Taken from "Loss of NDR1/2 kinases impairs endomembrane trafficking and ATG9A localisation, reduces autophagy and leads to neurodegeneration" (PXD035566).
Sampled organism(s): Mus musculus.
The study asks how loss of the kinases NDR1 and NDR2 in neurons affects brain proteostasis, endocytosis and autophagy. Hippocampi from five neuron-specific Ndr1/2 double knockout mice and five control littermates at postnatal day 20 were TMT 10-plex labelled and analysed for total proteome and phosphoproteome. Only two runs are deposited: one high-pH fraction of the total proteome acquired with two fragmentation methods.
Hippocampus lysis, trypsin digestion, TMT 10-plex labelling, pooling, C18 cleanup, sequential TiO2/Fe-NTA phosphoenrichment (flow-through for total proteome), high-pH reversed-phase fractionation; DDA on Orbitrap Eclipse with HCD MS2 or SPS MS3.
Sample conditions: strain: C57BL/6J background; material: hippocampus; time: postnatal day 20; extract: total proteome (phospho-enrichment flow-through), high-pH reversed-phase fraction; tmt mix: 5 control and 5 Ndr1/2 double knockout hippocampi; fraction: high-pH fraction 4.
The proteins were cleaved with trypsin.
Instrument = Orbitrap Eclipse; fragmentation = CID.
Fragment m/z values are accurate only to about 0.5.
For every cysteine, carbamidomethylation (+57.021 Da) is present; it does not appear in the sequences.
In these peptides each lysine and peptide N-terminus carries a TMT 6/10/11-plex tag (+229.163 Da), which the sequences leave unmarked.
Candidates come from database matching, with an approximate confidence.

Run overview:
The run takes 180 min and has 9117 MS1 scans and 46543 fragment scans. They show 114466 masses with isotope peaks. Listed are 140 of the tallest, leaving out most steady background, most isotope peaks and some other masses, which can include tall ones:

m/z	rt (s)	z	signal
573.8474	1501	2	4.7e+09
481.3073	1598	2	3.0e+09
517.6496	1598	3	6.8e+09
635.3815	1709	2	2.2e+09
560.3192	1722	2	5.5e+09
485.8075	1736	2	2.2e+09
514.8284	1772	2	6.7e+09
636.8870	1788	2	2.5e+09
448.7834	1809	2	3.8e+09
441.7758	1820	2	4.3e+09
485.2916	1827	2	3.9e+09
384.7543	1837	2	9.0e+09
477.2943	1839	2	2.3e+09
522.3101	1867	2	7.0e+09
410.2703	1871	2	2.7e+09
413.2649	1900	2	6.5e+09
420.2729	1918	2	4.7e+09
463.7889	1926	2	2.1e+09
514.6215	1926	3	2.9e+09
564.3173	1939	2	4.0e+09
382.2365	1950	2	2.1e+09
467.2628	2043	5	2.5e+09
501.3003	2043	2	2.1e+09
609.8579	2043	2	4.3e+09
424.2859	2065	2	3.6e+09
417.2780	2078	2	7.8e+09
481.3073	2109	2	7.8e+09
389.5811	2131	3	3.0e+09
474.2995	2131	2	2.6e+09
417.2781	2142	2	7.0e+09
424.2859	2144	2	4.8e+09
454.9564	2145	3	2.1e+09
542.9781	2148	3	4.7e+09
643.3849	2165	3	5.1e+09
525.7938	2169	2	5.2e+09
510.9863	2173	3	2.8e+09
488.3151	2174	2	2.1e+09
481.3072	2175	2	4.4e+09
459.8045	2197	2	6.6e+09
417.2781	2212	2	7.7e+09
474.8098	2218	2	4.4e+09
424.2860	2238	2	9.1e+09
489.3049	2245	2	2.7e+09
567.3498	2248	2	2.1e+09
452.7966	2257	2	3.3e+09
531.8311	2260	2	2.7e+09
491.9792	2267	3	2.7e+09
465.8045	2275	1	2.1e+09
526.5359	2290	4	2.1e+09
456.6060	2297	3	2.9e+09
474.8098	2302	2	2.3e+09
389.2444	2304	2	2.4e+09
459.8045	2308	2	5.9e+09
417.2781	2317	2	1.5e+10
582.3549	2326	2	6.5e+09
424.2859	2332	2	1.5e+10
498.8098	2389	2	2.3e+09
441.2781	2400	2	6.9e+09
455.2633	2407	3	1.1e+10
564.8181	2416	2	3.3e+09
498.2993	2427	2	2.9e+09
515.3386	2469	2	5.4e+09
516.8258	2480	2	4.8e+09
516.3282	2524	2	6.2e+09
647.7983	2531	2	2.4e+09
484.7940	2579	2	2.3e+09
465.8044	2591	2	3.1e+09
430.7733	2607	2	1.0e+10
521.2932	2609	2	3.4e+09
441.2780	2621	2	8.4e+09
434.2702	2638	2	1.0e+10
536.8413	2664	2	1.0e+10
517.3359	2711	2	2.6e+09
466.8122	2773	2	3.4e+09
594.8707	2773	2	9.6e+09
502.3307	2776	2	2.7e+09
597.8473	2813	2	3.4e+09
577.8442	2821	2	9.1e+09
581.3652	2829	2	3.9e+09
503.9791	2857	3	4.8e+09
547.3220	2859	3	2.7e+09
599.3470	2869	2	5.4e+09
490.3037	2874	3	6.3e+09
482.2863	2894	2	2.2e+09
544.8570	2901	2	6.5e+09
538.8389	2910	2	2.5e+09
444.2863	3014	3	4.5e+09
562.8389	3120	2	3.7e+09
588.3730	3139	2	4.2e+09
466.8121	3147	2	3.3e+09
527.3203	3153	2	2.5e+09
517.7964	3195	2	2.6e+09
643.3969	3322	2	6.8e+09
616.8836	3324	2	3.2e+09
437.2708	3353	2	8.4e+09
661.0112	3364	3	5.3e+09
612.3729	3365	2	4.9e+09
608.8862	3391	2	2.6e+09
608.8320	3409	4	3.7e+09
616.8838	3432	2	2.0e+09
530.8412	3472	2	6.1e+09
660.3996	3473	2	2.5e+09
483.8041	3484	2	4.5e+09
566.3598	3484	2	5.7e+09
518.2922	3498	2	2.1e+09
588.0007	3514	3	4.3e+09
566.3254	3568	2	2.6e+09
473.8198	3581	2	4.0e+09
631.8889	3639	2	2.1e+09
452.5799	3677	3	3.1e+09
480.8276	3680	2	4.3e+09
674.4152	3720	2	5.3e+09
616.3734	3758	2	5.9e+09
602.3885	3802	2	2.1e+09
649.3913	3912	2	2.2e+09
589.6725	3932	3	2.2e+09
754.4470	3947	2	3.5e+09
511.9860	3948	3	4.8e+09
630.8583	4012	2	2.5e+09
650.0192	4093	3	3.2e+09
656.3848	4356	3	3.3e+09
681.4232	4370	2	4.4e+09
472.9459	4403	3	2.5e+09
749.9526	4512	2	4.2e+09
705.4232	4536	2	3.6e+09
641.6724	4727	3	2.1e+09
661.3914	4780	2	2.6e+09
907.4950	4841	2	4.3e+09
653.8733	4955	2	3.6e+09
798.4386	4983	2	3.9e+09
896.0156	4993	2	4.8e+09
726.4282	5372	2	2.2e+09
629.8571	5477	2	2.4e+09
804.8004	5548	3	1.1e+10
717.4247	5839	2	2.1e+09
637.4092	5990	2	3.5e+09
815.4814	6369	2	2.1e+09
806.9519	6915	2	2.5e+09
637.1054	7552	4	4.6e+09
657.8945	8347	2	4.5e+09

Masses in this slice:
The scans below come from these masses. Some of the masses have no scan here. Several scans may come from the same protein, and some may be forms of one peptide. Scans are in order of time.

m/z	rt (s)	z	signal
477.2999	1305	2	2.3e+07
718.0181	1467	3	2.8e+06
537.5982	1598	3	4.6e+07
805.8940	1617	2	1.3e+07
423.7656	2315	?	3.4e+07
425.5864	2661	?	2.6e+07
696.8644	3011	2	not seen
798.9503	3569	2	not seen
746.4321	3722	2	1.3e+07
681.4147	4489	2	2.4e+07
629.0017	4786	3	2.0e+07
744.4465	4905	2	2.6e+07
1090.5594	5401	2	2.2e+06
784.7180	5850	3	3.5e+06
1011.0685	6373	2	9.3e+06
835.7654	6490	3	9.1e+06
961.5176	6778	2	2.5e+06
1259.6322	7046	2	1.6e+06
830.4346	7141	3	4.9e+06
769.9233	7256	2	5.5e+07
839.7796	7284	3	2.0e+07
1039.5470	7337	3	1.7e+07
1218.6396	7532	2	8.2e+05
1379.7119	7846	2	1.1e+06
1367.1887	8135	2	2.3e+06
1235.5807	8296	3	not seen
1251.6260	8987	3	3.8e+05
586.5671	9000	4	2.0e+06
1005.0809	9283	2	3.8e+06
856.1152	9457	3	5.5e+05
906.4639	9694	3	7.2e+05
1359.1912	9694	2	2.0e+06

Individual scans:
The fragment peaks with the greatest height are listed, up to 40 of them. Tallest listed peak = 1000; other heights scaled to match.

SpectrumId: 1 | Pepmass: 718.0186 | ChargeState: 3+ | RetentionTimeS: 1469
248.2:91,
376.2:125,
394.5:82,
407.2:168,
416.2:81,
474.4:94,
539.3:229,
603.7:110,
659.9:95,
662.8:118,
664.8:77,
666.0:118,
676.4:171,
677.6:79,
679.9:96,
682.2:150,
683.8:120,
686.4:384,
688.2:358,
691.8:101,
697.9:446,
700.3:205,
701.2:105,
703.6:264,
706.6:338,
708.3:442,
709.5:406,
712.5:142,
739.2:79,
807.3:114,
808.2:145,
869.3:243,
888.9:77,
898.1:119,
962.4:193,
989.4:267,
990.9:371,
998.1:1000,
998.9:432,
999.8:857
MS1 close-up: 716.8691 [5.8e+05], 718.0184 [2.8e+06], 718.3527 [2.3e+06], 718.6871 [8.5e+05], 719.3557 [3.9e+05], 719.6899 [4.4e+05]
Best match: GESQRCPNCGTHYK
ID confidence: 0.99
Annotation: 376.2: y1; 394.5: b5++; 416.2: b2; 474.4: b6++; 539.3: y2; 603.7: y8++; 659.9: b9++; 676.4: y3; 688.2: b10++; 739.2: b11++; 807.3: b12++; 869.3: y12++; 888.9: b13++

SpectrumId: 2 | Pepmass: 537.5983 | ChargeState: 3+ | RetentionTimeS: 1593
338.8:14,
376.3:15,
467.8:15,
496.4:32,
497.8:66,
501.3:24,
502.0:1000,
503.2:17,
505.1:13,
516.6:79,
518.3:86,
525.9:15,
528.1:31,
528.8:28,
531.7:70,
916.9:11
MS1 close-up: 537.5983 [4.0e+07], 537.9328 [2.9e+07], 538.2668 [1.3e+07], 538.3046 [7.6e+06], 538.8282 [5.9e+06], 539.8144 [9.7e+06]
Best match: CP[Oxidation]NCGTHYK
ID confidence: 0.40
Annotation: 497.8: y6++; 531.7: precursor-H2O+++

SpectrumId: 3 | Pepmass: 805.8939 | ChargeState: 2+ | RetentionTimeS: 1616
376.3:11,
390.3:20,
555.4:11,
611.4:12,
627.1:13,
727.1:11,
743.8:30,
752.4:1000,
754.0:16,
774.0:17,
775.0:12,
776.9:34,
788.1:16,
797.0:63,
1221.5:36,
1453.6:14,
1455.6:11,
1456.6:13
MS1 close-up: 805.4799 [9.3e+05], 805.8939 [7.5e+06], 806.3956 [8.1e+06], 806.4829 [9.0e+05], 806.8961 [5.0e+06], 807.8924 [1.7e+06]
Best match: CP[Oxidation]NCGTHYK
ID confidence: 0.20
Not ruled out: CPNCGTH[Oxidation]YK 0.15
The site of the modification is ambiguous.
Annotation for the first candidate: 376.3: y1; 390.3: b1; 797.0: precursor-H2O++; 1221.5: y8

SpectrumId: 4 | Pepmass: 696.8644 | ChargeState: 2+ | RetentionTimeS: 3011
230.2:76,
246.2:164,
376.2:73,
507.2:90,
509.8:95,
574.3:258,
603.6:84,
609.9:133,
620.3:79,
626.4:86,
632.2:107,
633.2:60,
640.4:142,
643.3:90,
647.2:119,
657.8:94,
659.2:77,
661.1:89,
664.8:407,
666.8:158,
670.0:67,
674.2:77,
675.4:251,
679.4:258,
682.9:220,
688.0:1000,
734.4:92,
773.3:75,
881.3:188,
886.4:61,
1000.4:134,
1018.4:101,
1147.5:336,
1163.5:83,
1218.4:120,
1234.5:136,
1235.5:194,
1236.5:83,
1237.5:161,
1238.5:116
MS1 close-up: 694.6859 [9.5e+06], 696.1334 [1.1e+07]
Best match: YNLNFHEAR
ID confidence: 0.99
Annotation: 246.2: y2; 507.2: b2; 509.8: b6++; 574.3: b7++; 609.9: b8++; 620.3: b3; 659.2: y5; 688.0: precursor-H2O++; 734.4: b4; 773.3: y6; 881.3: b5; 886.4: y7; 1000.4: y8; 1018.4: b6; 1147.5: b7; 1218.4: b8

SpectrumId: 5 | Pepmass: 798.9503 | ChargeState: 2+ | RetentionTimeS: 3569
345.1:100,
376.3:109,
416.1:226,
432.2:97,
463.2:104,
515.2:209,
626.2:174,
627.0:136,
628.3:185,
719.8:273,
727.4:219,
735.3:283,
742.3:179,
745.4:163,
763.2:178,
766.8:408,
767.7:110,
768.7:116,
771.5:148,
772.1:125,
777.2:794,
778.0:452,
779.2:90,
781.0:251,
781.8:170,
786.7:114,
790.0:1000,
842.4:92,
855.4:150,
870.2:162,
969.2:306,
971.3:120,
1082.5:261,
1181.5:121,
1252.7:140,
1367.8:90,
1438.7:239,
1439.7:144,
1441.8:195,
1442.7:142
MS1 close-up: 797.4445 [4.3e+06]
Best match: GEVINGATYSK
ID confidence: 0.99
Annotation: 376.3: y1; 416.1: b2; 463.2: y2; 515.2: b3; 626.2: y3; 628.3: b4; 727.4: y4; 742.3: b5; 790.0: precursor-H2O++; 842.4: a7; 855.4: y6; 870.2: b7; 969.2: y7; 971.3: b8; 1082.5: y8; 1181.5: y9

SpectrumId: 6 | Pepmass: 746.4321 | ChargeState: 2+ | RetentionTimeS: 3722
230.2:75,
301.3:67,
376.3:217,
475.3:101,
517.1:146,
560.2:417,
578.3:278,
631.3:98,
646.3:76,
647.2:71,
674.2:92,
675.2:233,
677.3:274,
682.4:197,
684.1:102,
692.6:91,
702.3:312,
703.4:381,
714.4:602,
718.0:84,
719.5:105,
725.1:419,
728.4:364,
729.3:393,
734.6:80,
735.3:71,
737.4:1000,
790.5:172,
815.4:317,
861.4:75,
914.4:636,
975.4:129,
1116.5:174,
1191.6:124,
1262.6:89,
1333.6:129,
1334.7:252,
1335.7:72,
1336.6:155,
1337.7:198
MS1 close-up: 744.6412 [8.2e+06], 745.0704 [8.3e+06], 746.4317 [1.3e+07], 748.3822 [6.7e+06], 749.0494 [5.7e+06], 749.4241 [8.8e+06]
Best match: ASENAIVW[Oxidation]K
ID confidence: 0.90
Annotation: 301.3: b1; 376.3: y1; 517.1: b3; 560.2: y2-H2O; 578.3: y2; 631.3: b4; 674.2: a5; 677.3: y3; 684.1: b5-H2O; 702.3: b5; 737.4: precursor-H2O++; 790.5: y4; 815.4: b6; 861.4: y5; 914.4: b7; 975.4: y6; 1116.5: b8; 1191.6: y8

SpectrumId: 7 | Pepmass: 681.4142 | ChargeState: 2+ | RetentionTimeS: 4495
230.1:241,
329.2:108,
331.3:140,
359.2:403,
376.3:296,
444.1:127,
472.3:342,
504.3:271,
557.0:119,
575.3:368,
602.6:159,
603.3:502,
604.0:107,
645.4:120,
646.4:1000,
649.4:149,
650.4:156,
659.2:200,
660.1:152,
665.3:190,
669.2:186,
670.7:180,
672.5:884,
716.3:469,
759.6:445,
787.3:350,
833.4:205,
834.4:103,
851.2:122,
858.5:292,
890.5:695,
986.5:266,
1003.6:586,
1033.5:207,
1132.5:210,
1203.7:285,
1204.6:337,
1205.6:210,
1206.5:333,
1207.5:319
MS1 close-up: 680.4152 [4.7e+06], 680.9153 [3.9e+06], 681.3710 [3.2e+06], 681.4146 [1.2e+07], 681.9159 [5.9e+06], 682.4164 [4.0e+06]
Best match: EIMIAAQK
ID confidence: 0.99
Annotation: 331.3: a1; 359.2: b1; 376.3: y1; 444.1: a2; 472.3: b2; 504.3: y2; 575.3: y3 or a3; 603.3: b3; 646.4: y4; 672.5: precursor-H2O++; 716.3: b4; 759.6: y5; 787.3: b5; 858.5: b6; 890.5: y6; 986.5: b7; 1003.6: y7

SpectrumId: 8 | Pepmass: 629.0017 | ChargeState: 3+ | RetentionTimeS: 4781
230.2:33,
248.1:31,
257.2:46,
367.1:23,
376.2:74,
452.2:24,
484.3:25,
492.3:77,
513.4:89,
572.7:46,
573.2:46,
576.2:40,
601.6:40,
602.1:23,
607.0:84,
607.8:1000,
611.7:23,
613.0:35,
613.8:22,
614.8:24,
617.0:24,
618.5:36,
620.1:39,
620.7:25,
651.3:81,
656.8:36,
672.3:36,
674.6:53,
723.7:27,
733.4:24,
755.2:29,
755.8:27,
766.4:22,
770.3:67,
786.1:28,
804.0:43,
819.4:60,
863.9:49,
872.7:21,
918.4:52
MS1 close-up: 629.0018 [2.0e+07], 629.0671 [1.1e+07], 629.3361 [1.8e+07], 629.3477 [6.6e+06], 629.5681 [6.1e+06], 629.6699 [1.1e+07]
Best match: EVDVFVSM[Oxidation]GYHK
ID confidence: 0.99
Annotation: 367.1: y4++; 376.2: y1; 484.3: y6++; 513.4: y2; 573.2: b3; 607.8: y8++; 656.8: y9++; 672.3: b4; 733.4: y4; 819.4: b5; 918.4: b6

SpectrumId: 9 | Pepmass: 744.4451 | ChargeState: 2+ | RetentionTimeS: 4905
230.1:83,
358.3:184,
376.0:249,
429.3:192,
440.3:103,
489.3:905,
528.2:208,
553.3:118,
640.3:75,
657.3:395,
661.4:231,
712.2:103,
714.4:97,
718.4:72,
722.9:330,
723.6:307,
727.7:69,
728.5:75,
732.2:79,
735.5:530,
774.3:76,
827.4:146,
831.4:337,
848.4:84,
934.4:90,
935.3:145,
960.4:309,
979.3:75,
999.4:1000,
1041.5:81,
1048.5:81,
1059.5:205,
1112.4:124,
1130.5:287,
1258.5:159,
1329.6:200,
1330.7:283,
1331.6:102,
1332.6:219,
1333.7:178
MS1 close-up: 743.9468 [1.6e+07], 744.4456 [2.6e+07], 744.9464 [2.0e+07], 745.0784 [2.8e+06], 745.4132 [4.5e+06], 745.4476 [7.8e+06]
Best match: QAVEGLGDLK
ID confidence: 0.99
Annotation: 358.3: b1; 376.0: y1; 429.3: b2; 489.3: y2; 528.2: b3; 640.3: b4-NH3; 657.3: b4; 661.4: y4; 714.4: b5; 735.5: precursor-H2O++; 774.3: y5; 827.4: b6; 831.4: y6; 960.4: y7; 999.4: b8; 1041.5: y8-H2O; 1059.5: y8; 1112.4: b9; 1130.5: y9

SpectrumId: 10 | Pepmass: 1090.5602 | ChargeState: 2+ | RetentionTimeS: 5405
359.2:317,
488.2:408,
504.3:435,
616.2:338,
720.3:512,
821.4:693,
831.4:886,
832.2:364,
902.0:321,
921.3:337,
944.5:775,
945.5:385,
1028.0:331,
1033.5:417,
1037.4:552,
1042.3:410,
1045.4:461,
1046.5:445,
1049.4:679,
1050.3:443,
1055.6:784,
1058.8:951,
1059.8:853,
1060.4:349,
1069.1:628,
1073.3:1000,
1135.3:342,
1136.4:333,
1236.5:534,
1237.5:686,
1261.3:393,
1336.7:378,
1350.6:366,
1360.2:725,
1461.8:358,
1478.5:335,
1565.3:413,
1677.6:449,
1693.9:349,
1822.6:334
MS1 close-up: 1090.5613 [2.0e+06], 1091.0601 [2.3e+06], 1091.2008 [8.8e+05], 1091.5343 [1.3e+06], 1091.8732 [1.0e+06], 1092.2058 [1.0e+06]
Best match: EEQSQITSQVTGQIGW[Trp->Kynurenin]R
ID confidence: 0.80
Annotation: 359.2: b1; 488.2: b2; 616.2: b3; 720.3: y6; 821.4: y7; 831.4: b5; 832.2: b5 M+1; 944.5: b6; 945.5: b6 M+1; 1045.4: b7; 1236.5: y11

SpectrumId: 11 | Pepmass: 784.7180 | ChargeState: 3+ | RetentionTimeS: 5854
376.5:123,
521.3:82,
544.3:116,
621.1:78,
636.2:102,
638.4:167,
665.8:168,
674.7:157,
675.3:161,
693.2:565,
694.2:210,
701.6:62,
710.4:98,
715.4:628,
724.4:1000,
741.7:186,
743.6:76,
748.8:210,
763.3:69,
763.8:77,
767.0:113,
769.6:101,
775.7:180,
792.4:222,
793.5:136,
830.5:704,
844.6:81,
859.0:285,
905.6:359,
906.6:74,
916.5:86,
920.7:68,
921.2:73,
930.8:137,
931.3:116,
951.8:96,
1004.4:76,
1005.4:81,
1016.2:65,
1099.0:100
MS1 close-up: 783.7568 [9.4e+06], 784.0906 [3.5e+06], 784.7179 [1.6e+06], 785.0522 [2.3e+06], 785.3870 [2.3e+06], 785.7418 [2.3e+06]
Best match: HQGFLCDCTVLVGDAQFR
ID confidence: 0.99
Annotation: 521.3: y4; 544.3: b7++ or y10-H2O++; 636.2: y5; 665.8: b9-H2O++; 674.7: b9++; 693.2: y6; 694.2: y6 M+1; 715.4: b10-H2O++; 724.4: b10++; 792.4: y7; 793.5: y7 M+1; 830.5: b12++; 859.0: b13++; 905.6: y8; 906.6: y8 M+1; 916.5: b14++; 951.8: b15++; 1004.4: y9; 1016.2: b16++

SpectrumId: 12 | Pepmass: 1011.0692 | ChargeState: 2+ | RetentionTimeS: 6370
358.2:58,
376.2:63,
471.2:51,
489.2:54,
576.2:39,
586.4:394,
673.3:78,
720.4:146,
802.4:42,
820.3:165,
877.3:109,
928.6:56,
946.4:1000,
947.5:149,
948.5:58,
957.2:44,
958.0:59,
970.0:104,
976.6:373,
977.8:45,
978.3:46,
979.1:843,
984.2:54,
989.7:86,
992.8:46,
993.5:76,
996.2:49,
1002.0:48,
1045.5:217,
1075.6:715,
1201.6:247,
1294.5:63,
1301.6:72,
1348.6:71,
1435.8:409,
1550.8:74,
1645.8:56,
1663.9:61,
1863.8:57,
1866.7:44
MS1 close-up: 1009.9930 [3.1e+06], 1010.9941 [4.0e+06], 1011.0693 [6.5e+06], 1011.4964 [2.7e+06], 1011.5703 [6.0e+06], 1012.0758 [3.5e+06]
Best match: QIDSFGVVPESGSLK
ID confidence: 0.99
Annotation: 376.2: y1; 489.2: y2; 586.4: b3; 673.3: b4; 720.4: y5; 802.4: b5-H2O; 820.3: b5; 877.3: b6; 928.6: y7-H2O; 946.4: y7; 947.5: y7 M+1; 976.6: b7; 1002.0: precursor-H2O++; 1045.5: y8; 1075.6: b8; 1201.6: y10; 1301.6: b10; 1348.6: y11; 1435.8: y12; 1550.8: y13; 1663.9: y14

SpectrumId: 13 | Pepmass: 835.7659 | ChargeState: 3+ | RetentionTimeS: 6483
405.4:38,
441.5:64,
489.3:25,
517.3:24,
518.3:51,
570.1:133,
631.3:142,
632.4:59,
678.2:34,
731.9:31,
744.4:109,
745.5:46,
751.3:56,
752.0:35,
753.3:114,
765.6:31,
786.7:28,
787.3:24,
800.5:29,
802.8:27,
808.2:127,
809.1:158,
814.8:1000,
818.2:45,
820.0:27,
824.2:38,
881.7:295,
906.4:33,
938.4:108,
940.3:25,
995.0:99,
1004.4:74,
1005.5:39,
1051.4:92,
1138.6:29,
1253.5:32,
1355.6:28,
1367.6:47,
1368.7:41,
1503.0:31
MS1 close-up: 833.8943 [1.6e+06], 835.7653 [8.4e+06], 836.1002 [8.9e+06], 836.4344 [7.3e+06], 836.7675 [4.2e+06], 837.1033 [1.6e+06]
Best match: TGEM[Oxidation]SGPVFTDSGIHIILRTE
ID confidence: 0.99
Annotation: 441.5: y7++; 489.3: a3; 517.3: b3; 518.3: y4; 570.1: y10++; 631.3: y5; 632.4: y5 M+1; 744.4: y6; 745.5: y6 M+1; 753.3: b19+++; 808.2: b6; 881.7: b15++ or y7; 938.4: b16++; 995.0: y18++ or b17++; 1004.4: b8; 1005.5: b8 M+1; 1051.4: y9 or b18++; 1138.6: y10; 1253.5: y11; 1367.6: b11; 1368.7: b11 M+1

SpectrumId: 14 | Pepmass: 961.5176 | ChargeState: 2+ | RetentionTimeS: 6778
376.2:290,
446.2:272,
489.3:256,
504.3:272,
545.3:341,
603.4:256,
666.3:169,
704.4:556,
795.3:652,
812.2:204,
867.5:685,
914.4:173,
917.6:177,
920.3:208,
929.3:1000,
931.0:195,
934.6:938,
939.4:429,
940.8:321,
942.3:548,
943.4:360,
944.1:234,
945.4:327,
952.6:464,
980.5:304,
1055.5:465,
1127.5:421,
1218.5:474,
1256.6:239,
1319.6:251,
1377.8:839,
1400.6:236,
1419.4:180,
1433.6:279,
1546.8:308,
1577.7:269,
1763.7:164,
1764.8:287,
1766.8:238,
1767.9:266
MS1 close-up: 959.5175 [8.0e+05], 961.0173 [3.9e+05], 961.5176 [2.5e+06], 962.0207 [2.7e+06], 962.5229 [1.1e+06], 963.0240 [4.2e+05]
Best match: N[Deamidated]GTYEFLYTVQK
ID confidence: 0.98
Annotation: 376.2: y1; 504.3: y2; 603.4: y3; 666.3: b4; 704.4: y4; 795.3: b5; 867.5: y5; 914.4: a6; 942.3: b6; 943.4: b6 M+1; 952.6: precursor-H2O++; 980.5: y6; 1055.5: b7; 1127.5: y7; 1218.5: b8; 1256.6: y8; 1319.6: b9; 1400.6: b10-H2O; 1546.8: b11; 1577.7: y11

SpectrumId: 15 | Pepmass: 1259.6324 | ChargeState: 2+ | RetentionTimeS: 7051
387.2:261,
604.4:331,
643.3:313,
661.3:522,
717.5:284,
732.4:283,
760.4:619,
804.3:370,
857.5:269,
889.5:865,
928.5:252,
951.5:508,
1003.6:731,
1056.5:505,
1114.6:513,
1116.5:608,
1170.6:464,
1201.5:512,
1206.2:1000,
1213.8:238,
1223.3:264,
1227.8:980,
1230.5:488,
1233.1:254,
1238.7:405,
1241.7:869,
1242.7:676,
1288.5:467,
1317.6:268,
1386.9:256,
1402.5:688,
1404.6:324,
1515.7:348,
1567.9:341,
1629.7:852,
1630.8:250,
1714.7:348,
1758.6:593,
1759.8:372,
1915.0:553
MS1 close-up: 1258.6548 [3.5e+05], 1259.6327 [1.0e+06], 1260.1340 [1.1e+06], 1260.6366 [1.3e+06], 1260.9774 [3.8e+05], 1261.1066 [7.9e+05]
Best match: SSLSGVENLNSSYFSSQDVLR
ID confidence: 0.99
Annotation: 387.2: y3; 604.4: b4; 643.3: b5-H2O; 661.3: b5; 717.5: y6; 732.4: a6; 760.4: b6; 804.3: y7; 889.5: b7; 951.5: y8; 1003.6: b8; 1114.6: y9; 1116.5: b9; 1201.5: y10; 1230.5: b10; 1288.5: y11; 1317.6: b11; 1402.5: y12; 1404.6: b12; 1515.7: y13; 1567.9: b13; 1629.7: y14; 1630.8: y14 M+1; 1714.7: b14; 1758.6: y15; 1759.8: y15 M+1; 1915.0: y17

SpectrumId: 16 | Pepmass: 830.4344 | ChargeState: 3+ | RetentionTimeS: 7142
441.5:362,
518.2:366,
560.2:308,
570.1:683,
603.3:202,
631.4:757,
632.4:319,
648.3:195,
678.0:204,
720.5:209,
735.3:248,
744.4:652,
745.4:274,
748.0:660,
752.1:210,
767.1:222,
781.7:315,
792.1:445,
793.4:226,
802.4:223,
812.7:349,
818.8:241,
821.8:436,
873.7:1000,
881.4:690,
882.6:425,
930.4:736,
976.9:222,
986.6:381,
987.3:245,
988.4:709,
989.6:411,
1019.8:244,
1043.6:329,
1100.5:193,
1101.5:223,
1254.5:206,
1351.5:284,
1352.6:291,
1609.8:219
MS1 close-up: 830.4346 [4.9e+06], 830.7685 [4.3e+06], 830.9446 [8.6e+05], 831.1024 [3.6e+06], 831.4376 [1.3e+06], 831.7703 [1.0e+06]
Relative to scan 13, this peptide measures about 15.99 Da lighter. The peaks in common include that scan's y4, y5, y6, y7++ and y10++. Moved by the same mass, divided by the ion's charge: that scan's b8 to 988.4, b11 to 1351.5, b16++ to 930.4.
Best match: TGEMSGPVFTDSGIHIILRTE
ID confidence: 0.99
Annotation: 441.5: y7++; 518.2: y4; 570.1: y10++; 631.4: y5; 632.4: y5 M+1; 648.3: b4; 678.0: y12++; 735.3: b5; 744.4: y6; 745.4: y6 M+1; 748.0: b19+++ or b13++; 781.7: b20+++; 792.1: b6 or y14-H2O++; 873.7: b15++; 881.4: y7; 882.6: y7 M+1; 930.4: b16++; 986.6: b17++; 988.4: b8; 1351.5: b11; 1352.6: b11 M+1

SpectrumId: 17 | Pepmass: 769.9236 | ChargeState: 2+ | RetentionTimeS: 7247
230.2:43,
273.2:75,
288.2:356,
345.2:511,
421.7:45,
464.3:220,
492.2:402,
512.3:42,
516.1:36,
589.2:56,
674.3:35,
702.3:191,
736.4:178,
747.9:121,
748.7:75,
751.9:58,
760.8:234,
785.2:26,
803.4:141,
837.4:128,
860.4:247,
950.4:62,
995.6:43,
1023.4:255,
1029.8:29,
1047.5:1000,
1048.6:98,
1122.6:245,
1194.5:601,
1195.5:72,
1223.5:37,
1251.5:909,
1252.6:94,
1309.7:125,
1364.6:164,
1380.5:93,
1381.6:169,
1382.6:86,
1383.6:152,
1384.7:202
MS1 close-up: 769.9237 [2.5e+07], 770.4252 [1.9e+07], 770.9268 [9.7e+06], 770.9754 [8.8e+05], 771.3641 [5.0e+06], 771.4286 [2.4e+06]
Best match: DFPLTGYVELR
ID confidence: 0.99
Annotation: 288.2: y2; 345.2: b1; 464.3: a2; 492.2: b2; 516.1: y4; 589.2: b3; 674.3: a4; 702.3: b4; 736.4: y6; 760.8: precursor-H2O++; 785.2: b5-H2O; 803.4: b5; 837.4: y7; 860.4: b6; 950.4: y8; 995.6: a7; 1023.4: b7; 1047.5: y9; 1048.6: y9 M+1; 1122.6: b8; 1194.5: y10; 1195.5: y10 M+1; 1223.5: a9; 1251.5: b9; 1252.6: b9 M+1; 1364.6: b10

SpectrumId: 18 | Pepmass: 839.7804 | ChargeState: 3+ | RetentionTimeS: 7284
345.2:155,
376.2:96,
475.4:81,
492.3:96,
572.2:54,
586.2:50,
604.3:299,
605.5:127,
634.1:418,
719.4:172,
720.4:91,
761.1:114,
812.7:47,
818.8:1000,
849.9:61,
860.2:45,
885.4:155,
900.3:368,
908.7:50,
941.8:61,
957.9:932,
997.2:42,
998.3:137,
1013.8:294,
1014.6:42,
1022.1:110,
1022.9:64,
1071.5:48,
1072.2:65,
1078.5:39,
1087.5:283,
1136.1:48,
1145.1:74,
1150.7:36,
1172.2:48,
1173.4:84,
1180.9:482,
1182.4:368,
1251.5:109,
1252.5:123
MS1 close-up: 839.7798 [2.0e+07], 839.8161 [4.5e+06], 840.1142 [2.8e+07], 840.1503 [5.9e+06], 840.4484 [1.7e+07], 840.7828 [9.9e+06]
Against scan 17, the neutral mass is about 978.49 Da heavier. Shared peaks include that scan's b1, b2 and b9.
Best match: DFPLTGYVELRYDDEVK
ID confidence: 0.99
Annotation: 345.2: b1; 376.2: y1; 475.4: y2; 492.3: b2; 586.2: y3-H2O; 604.3: y3; 605.5: y3 M+1; 634.1: y8++; 719.4: y4; 720.4: y4 M+1; 761.1: b11++; 900.3: b13++; 908.7: y13++; 957.9: b14++; 1013.8: y15++; 1022.1: b15++; 1071.5: b16++; 1087.5: y16++; 1251.5: b9

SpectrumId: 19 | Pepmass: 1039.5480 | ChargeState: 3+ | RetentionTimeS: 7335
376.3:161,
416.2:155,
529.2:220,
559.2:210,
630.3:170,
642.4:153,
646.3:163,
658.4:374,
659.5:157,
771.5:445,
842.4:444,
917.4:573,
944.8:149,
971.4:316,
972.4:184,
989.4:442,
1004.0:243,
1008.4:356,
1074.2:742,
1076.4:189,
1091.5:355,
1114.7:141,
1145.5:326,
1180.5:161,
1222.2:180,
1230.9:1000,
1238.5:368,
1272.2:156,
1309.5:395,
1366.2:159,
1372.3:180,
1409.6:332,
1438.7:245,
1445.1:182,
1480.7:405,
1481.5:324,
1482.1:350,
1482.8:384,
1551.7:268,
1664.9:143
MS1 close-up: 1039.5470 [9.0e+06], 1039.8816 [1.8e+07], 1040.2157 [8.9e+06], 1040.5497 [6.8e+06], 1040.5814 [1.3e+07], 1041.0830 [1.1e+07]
Best match: ASGGGVPTDEEQATGLEREIMIAAQK
ID confidence: 0.85
Annotation: 376.3: y1; 559.2: b5; 630.3: y15+++ or a6; 646.3: y4; 658.4: b6; 659.5: b6 M+1; 944.8: y15++; 971.4: b9; 972.4: b9 M+1

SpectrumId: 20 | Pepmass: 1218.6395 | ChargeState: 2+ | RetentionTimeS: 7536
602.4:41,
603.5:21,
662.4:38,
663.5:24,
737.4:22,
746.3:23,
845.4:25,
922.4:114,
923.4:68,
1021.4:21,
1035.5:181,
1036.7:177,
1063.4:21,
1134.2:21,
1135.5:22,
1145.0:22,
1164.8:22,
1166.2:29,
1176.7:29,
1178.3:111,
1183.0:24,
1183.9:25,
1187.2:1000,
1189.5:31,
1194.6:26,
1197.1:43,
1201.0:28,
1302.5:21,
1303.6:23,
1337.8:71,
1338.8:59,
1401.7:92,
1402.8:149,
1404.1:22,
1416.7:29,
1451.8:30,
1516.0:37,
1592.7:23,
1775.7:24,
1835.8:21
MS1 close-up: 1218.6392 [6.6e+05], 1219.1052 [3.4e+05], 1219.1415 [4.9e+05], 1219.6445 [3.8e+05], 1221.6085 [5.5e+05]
Best match: EEASFELPGLLM[Oxidation]QGSPEK
ID confidence: 0.90
Annotation: 602.4: y3; 603.5: y3 M+1; 746.3: y5; 922.4: b6; 923.4: b6 M+1; 1021.4: y7; 1035.5: b7; 1189.5: b9; 1302.5: b10; 1401.7: y11

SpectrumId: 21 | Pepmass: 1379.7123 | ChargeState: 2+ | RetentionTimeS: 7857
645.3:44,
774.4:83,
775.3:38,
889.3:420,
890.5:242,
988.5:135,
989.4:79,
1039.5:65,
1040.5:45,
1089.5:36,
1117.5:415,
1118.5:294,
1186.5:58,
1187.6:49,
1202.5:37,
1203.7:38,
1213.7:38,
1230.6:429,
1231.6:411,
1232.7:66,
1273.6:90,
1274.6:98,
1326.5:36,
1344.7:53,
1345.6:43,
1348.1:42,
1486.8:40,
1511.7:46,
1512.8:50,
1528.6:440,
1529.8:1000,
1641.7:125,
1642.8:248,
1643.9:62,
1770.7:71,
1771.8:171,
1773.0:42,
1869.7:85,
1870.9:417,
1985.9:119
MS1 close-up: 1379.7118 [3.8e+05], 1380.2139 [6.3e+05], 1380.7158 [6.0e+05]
Best match: SISQEDVELPSASFGGLQALNPNR
ID confidence: 0.90
Annotation: 645.3: b4; 774.4: b5; 775.3: b5 M+1; 889.3: b6; 890.5: b6 M+1; 988.5: b7; 989.4: b7 M+1; 1039.5: y10; 1040.5: y10 M+1; 1089.5: a8; 1117.5: b8; 1118.5: b8 M+1; 1186.5: y11; 1187.6: y11 M+1; 1202.5: a9; 1213.7: b9-NH3; 1230.6: b9; 1231.6: b9 M+1; 1273.6: y12; 1326.5: y13-H2O; 1344.7: y13; 1345.6: y13 M+1; 1511.7: y15-NH3; 1512.8: y15-NH3 M+1; 1528.6: y15; 1641.7: y16; 1770.7: y17

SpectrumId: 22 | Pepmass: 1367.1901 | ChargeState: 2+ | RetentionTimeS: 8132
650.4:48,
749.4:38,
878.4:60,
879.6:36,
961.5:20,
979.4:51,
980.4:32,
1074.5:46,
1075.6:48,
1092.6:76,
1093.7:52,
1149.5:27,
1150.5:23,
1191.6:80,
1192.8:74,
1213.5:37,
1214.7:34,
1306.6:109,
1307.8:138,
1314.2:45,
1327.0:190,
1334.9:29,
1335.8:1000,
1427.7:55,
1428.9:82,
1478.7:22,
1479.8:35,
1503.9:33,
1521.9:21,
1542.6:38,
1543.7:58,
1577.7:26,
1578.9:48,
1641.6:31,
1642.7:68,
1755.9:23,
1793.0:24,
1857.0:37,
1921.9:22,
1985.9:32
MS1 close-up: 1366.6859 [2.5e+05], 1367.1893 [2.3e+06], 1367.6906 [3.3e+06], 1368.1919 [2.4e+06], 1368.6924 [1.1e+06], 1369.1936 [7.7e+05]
Best match: EYQVETIVDTLCTNM[Oxidation]LSDK
ID confidence: 0.99
Annotation: 650.4: b3; 749.4: b4; 878.4: b5; 879.6: b5 M+1; 961.5: b6-H2O; 979.4: b6; 980.4: b6 M+1; 1074.5: b7-H2O; 1075.6: b7-NH3; 1092.6: b7; 1093.7: b7 M+1; 1191.6: b8; 1192.8: b8 M+1; 1213.5: y8; 1306.6: b9; 1427.7: y10; 1503.9: b11-NH3; 1542.6: y11; 1641.6: y12

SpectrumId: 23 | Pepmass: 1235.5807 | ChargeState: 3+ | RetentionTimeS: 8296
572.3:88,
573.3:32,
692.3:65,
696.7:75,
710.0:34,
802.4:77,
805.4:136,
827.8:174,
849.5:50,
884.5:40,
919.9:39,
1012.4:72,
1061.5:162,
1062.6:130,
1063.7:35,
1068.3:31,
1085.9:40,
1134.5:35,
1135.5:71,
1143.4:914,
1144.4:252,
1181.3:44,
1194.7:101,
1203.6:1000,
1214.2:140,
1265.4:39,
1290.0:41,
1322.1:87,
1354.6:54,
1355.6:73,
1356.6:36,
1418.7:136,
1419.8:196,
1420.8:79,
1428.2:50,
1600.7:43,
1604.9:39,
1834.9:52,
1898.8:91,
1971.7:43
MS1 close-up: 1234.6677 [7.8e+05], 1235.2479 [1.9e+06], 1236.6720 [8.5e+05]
Best match: YREFYQ[Deamidated]CDFDIAGQFDPM[Oxidation]IPDAECLK selected as M+1
ID confidence: 0.90
Annotation: 696.7: b8++; 710.0: y10++; 827.8: b10++; 849.5: y5; 884.5: b11++; 919.9: b12++; 1012.4: b14++; 1061.5: y7; 1062.6: y7 M+1; 1085.9: b15++; 1134.5: b16-H2O++; 1143.4: b16++; 1214.2: y19++; 1265.4: b18++; 1322.1: b19++; 1418.7: y10; 1428.2: b21++

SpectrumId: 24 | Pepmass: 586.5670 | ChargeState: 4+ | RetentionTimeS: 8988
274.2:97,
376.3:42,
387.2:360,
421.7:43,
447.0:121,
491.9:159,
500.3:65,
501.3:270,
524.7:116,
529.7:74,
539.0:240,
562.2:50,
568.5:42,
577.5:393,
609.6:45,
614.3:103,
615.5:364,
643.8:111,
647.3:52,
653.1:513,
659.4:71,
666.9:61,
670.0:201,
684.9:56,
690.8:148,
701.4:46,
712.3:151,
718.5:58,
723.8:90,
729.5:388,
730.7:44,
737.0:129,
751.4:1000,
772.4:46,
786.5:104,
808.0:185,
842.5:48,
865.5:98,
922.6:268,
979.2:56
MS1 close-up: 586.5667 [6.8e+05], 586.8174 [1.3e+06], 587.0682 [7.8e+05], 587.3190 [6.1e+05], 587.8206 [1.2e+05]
Best match: DTHIRELEDYIDNLLVR
ID confidence: 0.99
Annotation: 274.2: y2; 387.2: y3; 421.7: y7++; 447.0: b9+++; 500.3: y4; 501.3: b10+++; 539.0: b11+++ or b7-H2O++; 577.5: b12+++; 614.3: y5; 615.5: b13+++; 653.1: b14+++; 670.0: b9++; 690.8: b15+++; 712.3: y6-NH3; 723.8: b16+++; 729.5: y6; 730.7: y6 M+1; 751.4: b10++; 808.0: b11++; 842.5: y7; 865.5: b12++; 922.6: b13++; 979.2: b14++

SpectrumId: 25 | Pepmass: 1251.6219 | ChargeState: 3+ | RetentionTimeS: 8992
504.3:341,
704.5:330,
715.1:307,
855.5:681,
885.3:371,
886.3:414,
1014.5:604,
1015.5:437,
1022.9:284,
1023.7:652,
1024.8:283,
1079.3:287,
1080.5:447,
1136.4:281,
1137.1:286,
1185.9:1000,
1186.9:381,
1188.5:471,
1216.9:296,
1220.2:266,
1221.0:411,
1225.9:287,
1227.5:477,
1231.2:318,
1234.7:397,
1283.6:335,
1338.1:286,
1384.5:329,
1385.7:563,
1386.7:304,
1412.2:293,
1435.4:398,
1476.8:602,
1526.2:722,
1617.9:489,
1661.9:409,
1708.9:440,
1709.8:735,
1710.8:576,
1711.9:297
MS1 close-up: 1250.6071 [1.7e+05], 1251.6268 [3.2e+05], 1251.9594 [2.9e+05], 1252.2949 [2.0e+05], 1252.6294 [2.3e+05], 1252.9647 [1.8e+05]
Best match: LEHEFPGCLDICGEGTPQVTGFFEVTVAGK
ID confidence: 0.90
Annotation: 504.3: y3; 704.5: y5; 885.3: b5; 1022.9: b16++; 1221.0: y21++; 1283.6: y10; 1384.5: y11; 1708.9: y14

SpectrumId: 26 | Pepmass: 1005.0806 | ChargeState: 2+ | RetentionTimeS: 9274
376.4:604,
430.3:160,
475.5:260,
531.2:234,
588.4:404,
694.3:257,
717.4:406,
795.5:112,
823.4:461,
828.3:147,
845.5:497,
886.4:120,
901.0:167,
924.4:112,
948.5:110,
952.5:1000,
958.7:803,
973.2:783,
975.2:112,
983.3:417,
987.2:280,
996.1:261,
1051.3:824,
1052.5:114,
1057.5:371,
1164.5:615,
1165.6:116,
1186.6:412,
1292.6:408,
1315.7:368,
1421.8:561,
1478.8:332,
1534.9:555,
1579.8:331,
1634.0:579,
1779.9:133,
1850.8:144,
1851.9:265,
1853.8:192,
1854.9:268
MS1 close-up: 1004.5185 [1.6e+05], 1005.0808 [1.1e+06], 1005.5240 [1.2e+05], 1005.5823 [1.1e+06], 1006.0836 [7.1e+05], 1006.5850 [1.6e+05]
Best match: SLTYEEVLQELVK
ID confidence: 0.99
Annotation: 376.4: y1; 430.3: b2; 475.5: y2; 531.2: b3; 588.4: y3; 694.3: b4; 717.4: y4; 795.5: a5; 823.4: b5; 828.3: y5-NH3; 845.5: y5; 924.4: a6; 952.5: b6; 958.7: y6; 996.1: precursor-H2O++; 1051.3: b7; 1052.5: b7 M+1; 1057.5: y7; 1164.5: b8; 1165.6: b8 M+1; 1186.6: y8; 1292.6: b9; 1315.7: y9; 1421.8: b10; 1478.8: y10; 1534.9: b11; 1579.8: y11; 1634.0: b12

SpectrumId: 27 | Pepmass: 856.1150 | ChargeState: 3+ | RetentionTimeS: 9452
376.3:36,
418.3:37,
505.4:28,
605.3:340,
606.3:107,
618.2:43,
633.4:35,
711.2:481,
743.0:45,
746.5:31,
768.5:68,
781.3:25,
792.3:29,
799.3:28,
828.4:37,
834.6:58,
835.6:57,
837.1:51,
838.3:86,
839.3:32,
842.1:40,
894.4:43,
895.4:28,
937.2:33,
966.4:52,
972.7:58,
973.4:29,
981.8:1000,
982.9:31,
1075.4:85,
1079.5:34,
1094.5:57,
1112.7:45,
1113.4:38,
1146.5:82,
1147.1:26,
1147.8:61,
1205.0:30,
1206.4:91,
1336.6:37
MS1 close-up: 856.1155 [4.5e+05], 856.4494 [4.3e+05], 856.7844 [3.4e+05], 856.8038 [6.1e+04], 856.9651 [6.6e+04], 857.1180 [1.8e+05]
Best match: LFDPSLEDIGRAESIFEATAR
ID confidence: 0.90
Annotation: 418.3: y4; 605.3: b3; 606.3: b3 M+1; 711.2: y13++; 768.5: y14++; 837.1: b13++; 894.4: y8; 895.4: y8 M+1; 937.2: b15++; 981.8: y18++; 1075.4: b17++; 1094.5: y10; 1112.7: y20++; 1146.5: b8

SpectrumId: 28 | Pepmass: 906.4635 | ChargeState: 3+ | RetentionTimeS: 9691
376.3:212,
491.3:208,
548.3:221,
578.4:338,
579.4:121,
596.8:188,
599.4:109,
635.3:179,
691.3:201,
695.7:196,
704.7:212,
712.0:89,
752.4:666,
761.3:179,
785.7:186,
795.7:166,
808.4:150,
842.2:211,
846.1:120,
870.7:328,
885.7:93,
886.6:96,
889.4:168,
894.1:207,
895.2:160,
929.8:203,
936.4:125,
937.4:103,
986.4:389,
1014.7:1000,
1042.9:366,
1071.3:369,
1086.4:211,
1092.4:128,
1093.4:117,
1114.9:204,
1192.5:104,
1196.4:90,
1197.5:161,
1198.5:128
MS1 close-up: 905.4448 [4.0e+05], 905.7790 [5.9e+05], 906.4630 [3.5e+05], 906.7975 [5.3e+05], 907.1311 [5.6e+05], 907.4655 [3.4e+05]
Best match: EYQVETIVDTLCTNMLSDK
ID confidence: 0.90
Annotation: 376.3: y1; 491.3: y2; 578.4: y3; 579.4: y3 M+1; 599.4: y8++; 691.3: y4; 704.7: b10++; 761.3: b11++; 936.4: y6; 1092.4: b7; 1197.5: y8; 1198.5: y8 M+1

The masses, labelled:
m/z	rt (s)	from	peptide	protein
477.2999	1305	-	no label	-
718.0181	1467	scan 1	GESQRCPNCGTHYK	Cox5b
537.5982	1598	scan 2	CP[Oxidation]NCGTHYK (only a guess)	Cox5b, if the peptide is right
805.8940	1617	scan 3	CP[Oxidation]NCGTHYK (only a guess)	Cox5b, if the peptide is right
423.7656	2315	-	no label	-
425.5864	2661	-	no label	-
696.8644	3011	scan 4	YNLNFHEAR	Hapln1
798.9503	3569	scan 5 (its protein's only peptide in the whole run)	GEVINGATYSK	Kirrel3 (rests on one peptide)
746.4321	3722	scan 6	ASENAIVW[Oxidation]K	Ap2m1
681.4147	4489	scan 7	EIMIAAQK	Cox5b
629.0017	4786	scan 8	EVDVFVSM[Oxidation]GYHK	Hapln1
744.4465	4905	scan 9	QAVEGLGDLK	Hars1
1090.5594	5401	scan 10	EEQSQITSQVTGQIGW[Trp->Kynurenin]R (uncertain)	Ap2m1, if the peptide is right
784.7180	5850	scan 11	HQGFLCDCTVLVGDAQFR	Zbtb18
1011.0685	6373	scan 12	QIDSFGVVPESGSLK	Rab11fip2
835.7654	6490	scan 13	TGEM[Oxidation]SGPVFTDSGIHIILRTE	Pin1
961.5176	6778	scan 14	N[Deamidated]GTYEFLYTVQK	Trim2
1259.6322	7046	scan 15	SSLSGVENLNSSYFSSQDVLR	Zbtb18
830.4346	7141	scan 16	TGEMSGPVFTDSGIHIILRTE	Pin1
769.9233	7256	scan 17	DFPLTGYVELR	Ndufs3
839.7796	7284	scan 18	DFPLTGYVELRYDDEVK	Ndufs3
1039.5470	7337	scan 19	ASGGGVPTDEEQATGLEREIMIAAQK	Cox5b
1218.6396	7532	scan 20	EEASFELPGLLM[Oxidation]QGSPEK	Rab11fip2
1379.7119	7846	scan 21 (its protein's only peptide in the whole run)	SISQEDVELPSASFGGLQALNPNR	Fam163b (rests on one peptide)
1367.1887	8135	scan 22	EYQVETIVDTLCTNM[Oxidation]LSDK	Cand1
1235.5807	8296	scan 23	YREFYQ[Deamidated]CDFDIAGQFDPM[Oxidation]IPDAECLK selected as M+1	Hars1
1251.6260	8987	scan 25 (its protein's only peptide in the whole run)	LEHEFPGCLDICGEGTPQVTGFFEVTVAGK	Selenow (rests on one peptide)
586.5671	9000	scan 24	DTHIRELEDYIDNLLVR	Rab11fip2
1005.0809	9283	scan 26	SLTYEEVLQELVK	Rab11fip2
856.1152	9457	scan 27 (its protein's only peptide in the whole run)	LFDPSLEDIGRAESIFEATAR	Gtpbp8 (rests on one peptide)
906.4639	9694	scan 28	EYQVETIVDTLCTNMLSDK	Cand1
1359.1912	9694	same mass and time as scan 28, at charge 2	EYQVETIVDTLCTNMLSDK	Cand1

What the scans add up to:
- Scans 1, 7 and 19: 3 peptides of Cytochrome c oxidase subunit 5B, mitochondrial (Cox5b, P19536). These scans cover residues 31-56 and 107-120 of its 128 residues. Scans 2 and 3 may belong here too.
- Scans 4 and 8: 2 peptides of Hyaluronan and proteoglycan link protein 1 (Hapln1, Q9QUP5). These scans cover residues 93-104 and 172-180 of its 356 residues.
- Scans 9 and 23: 2 peptides of Histidine--tRNA ligase, cytoplasmic (Hars1, Q61035). These scans cover residues 168-193 and 294-303 of its 509 residues.
- Scans 11 and 15: 2 peptides of Zinc finger and BTB domain-containing protein 18 (Zbtb18, Q9WUK6). These scans cover residues 19-36 and 246-266 of its 522 residues.
- Scans 12, 20, 24 and 26: 4 peptides of Rab11 family-interacting protein 2 (Rab11fip2, G3XA57). These scans cover residues 62-79, 255-269, 450-462 and 471-487 of its 512 residues.
- Scans 17 and 18: 2 peptides of NADH dehydrogenase [ubiquinone] iron-sulfur protein 3, mitochondrial (Ndufs3, Q9DCT2). These scans cover residues 200-216 of its 263 residues.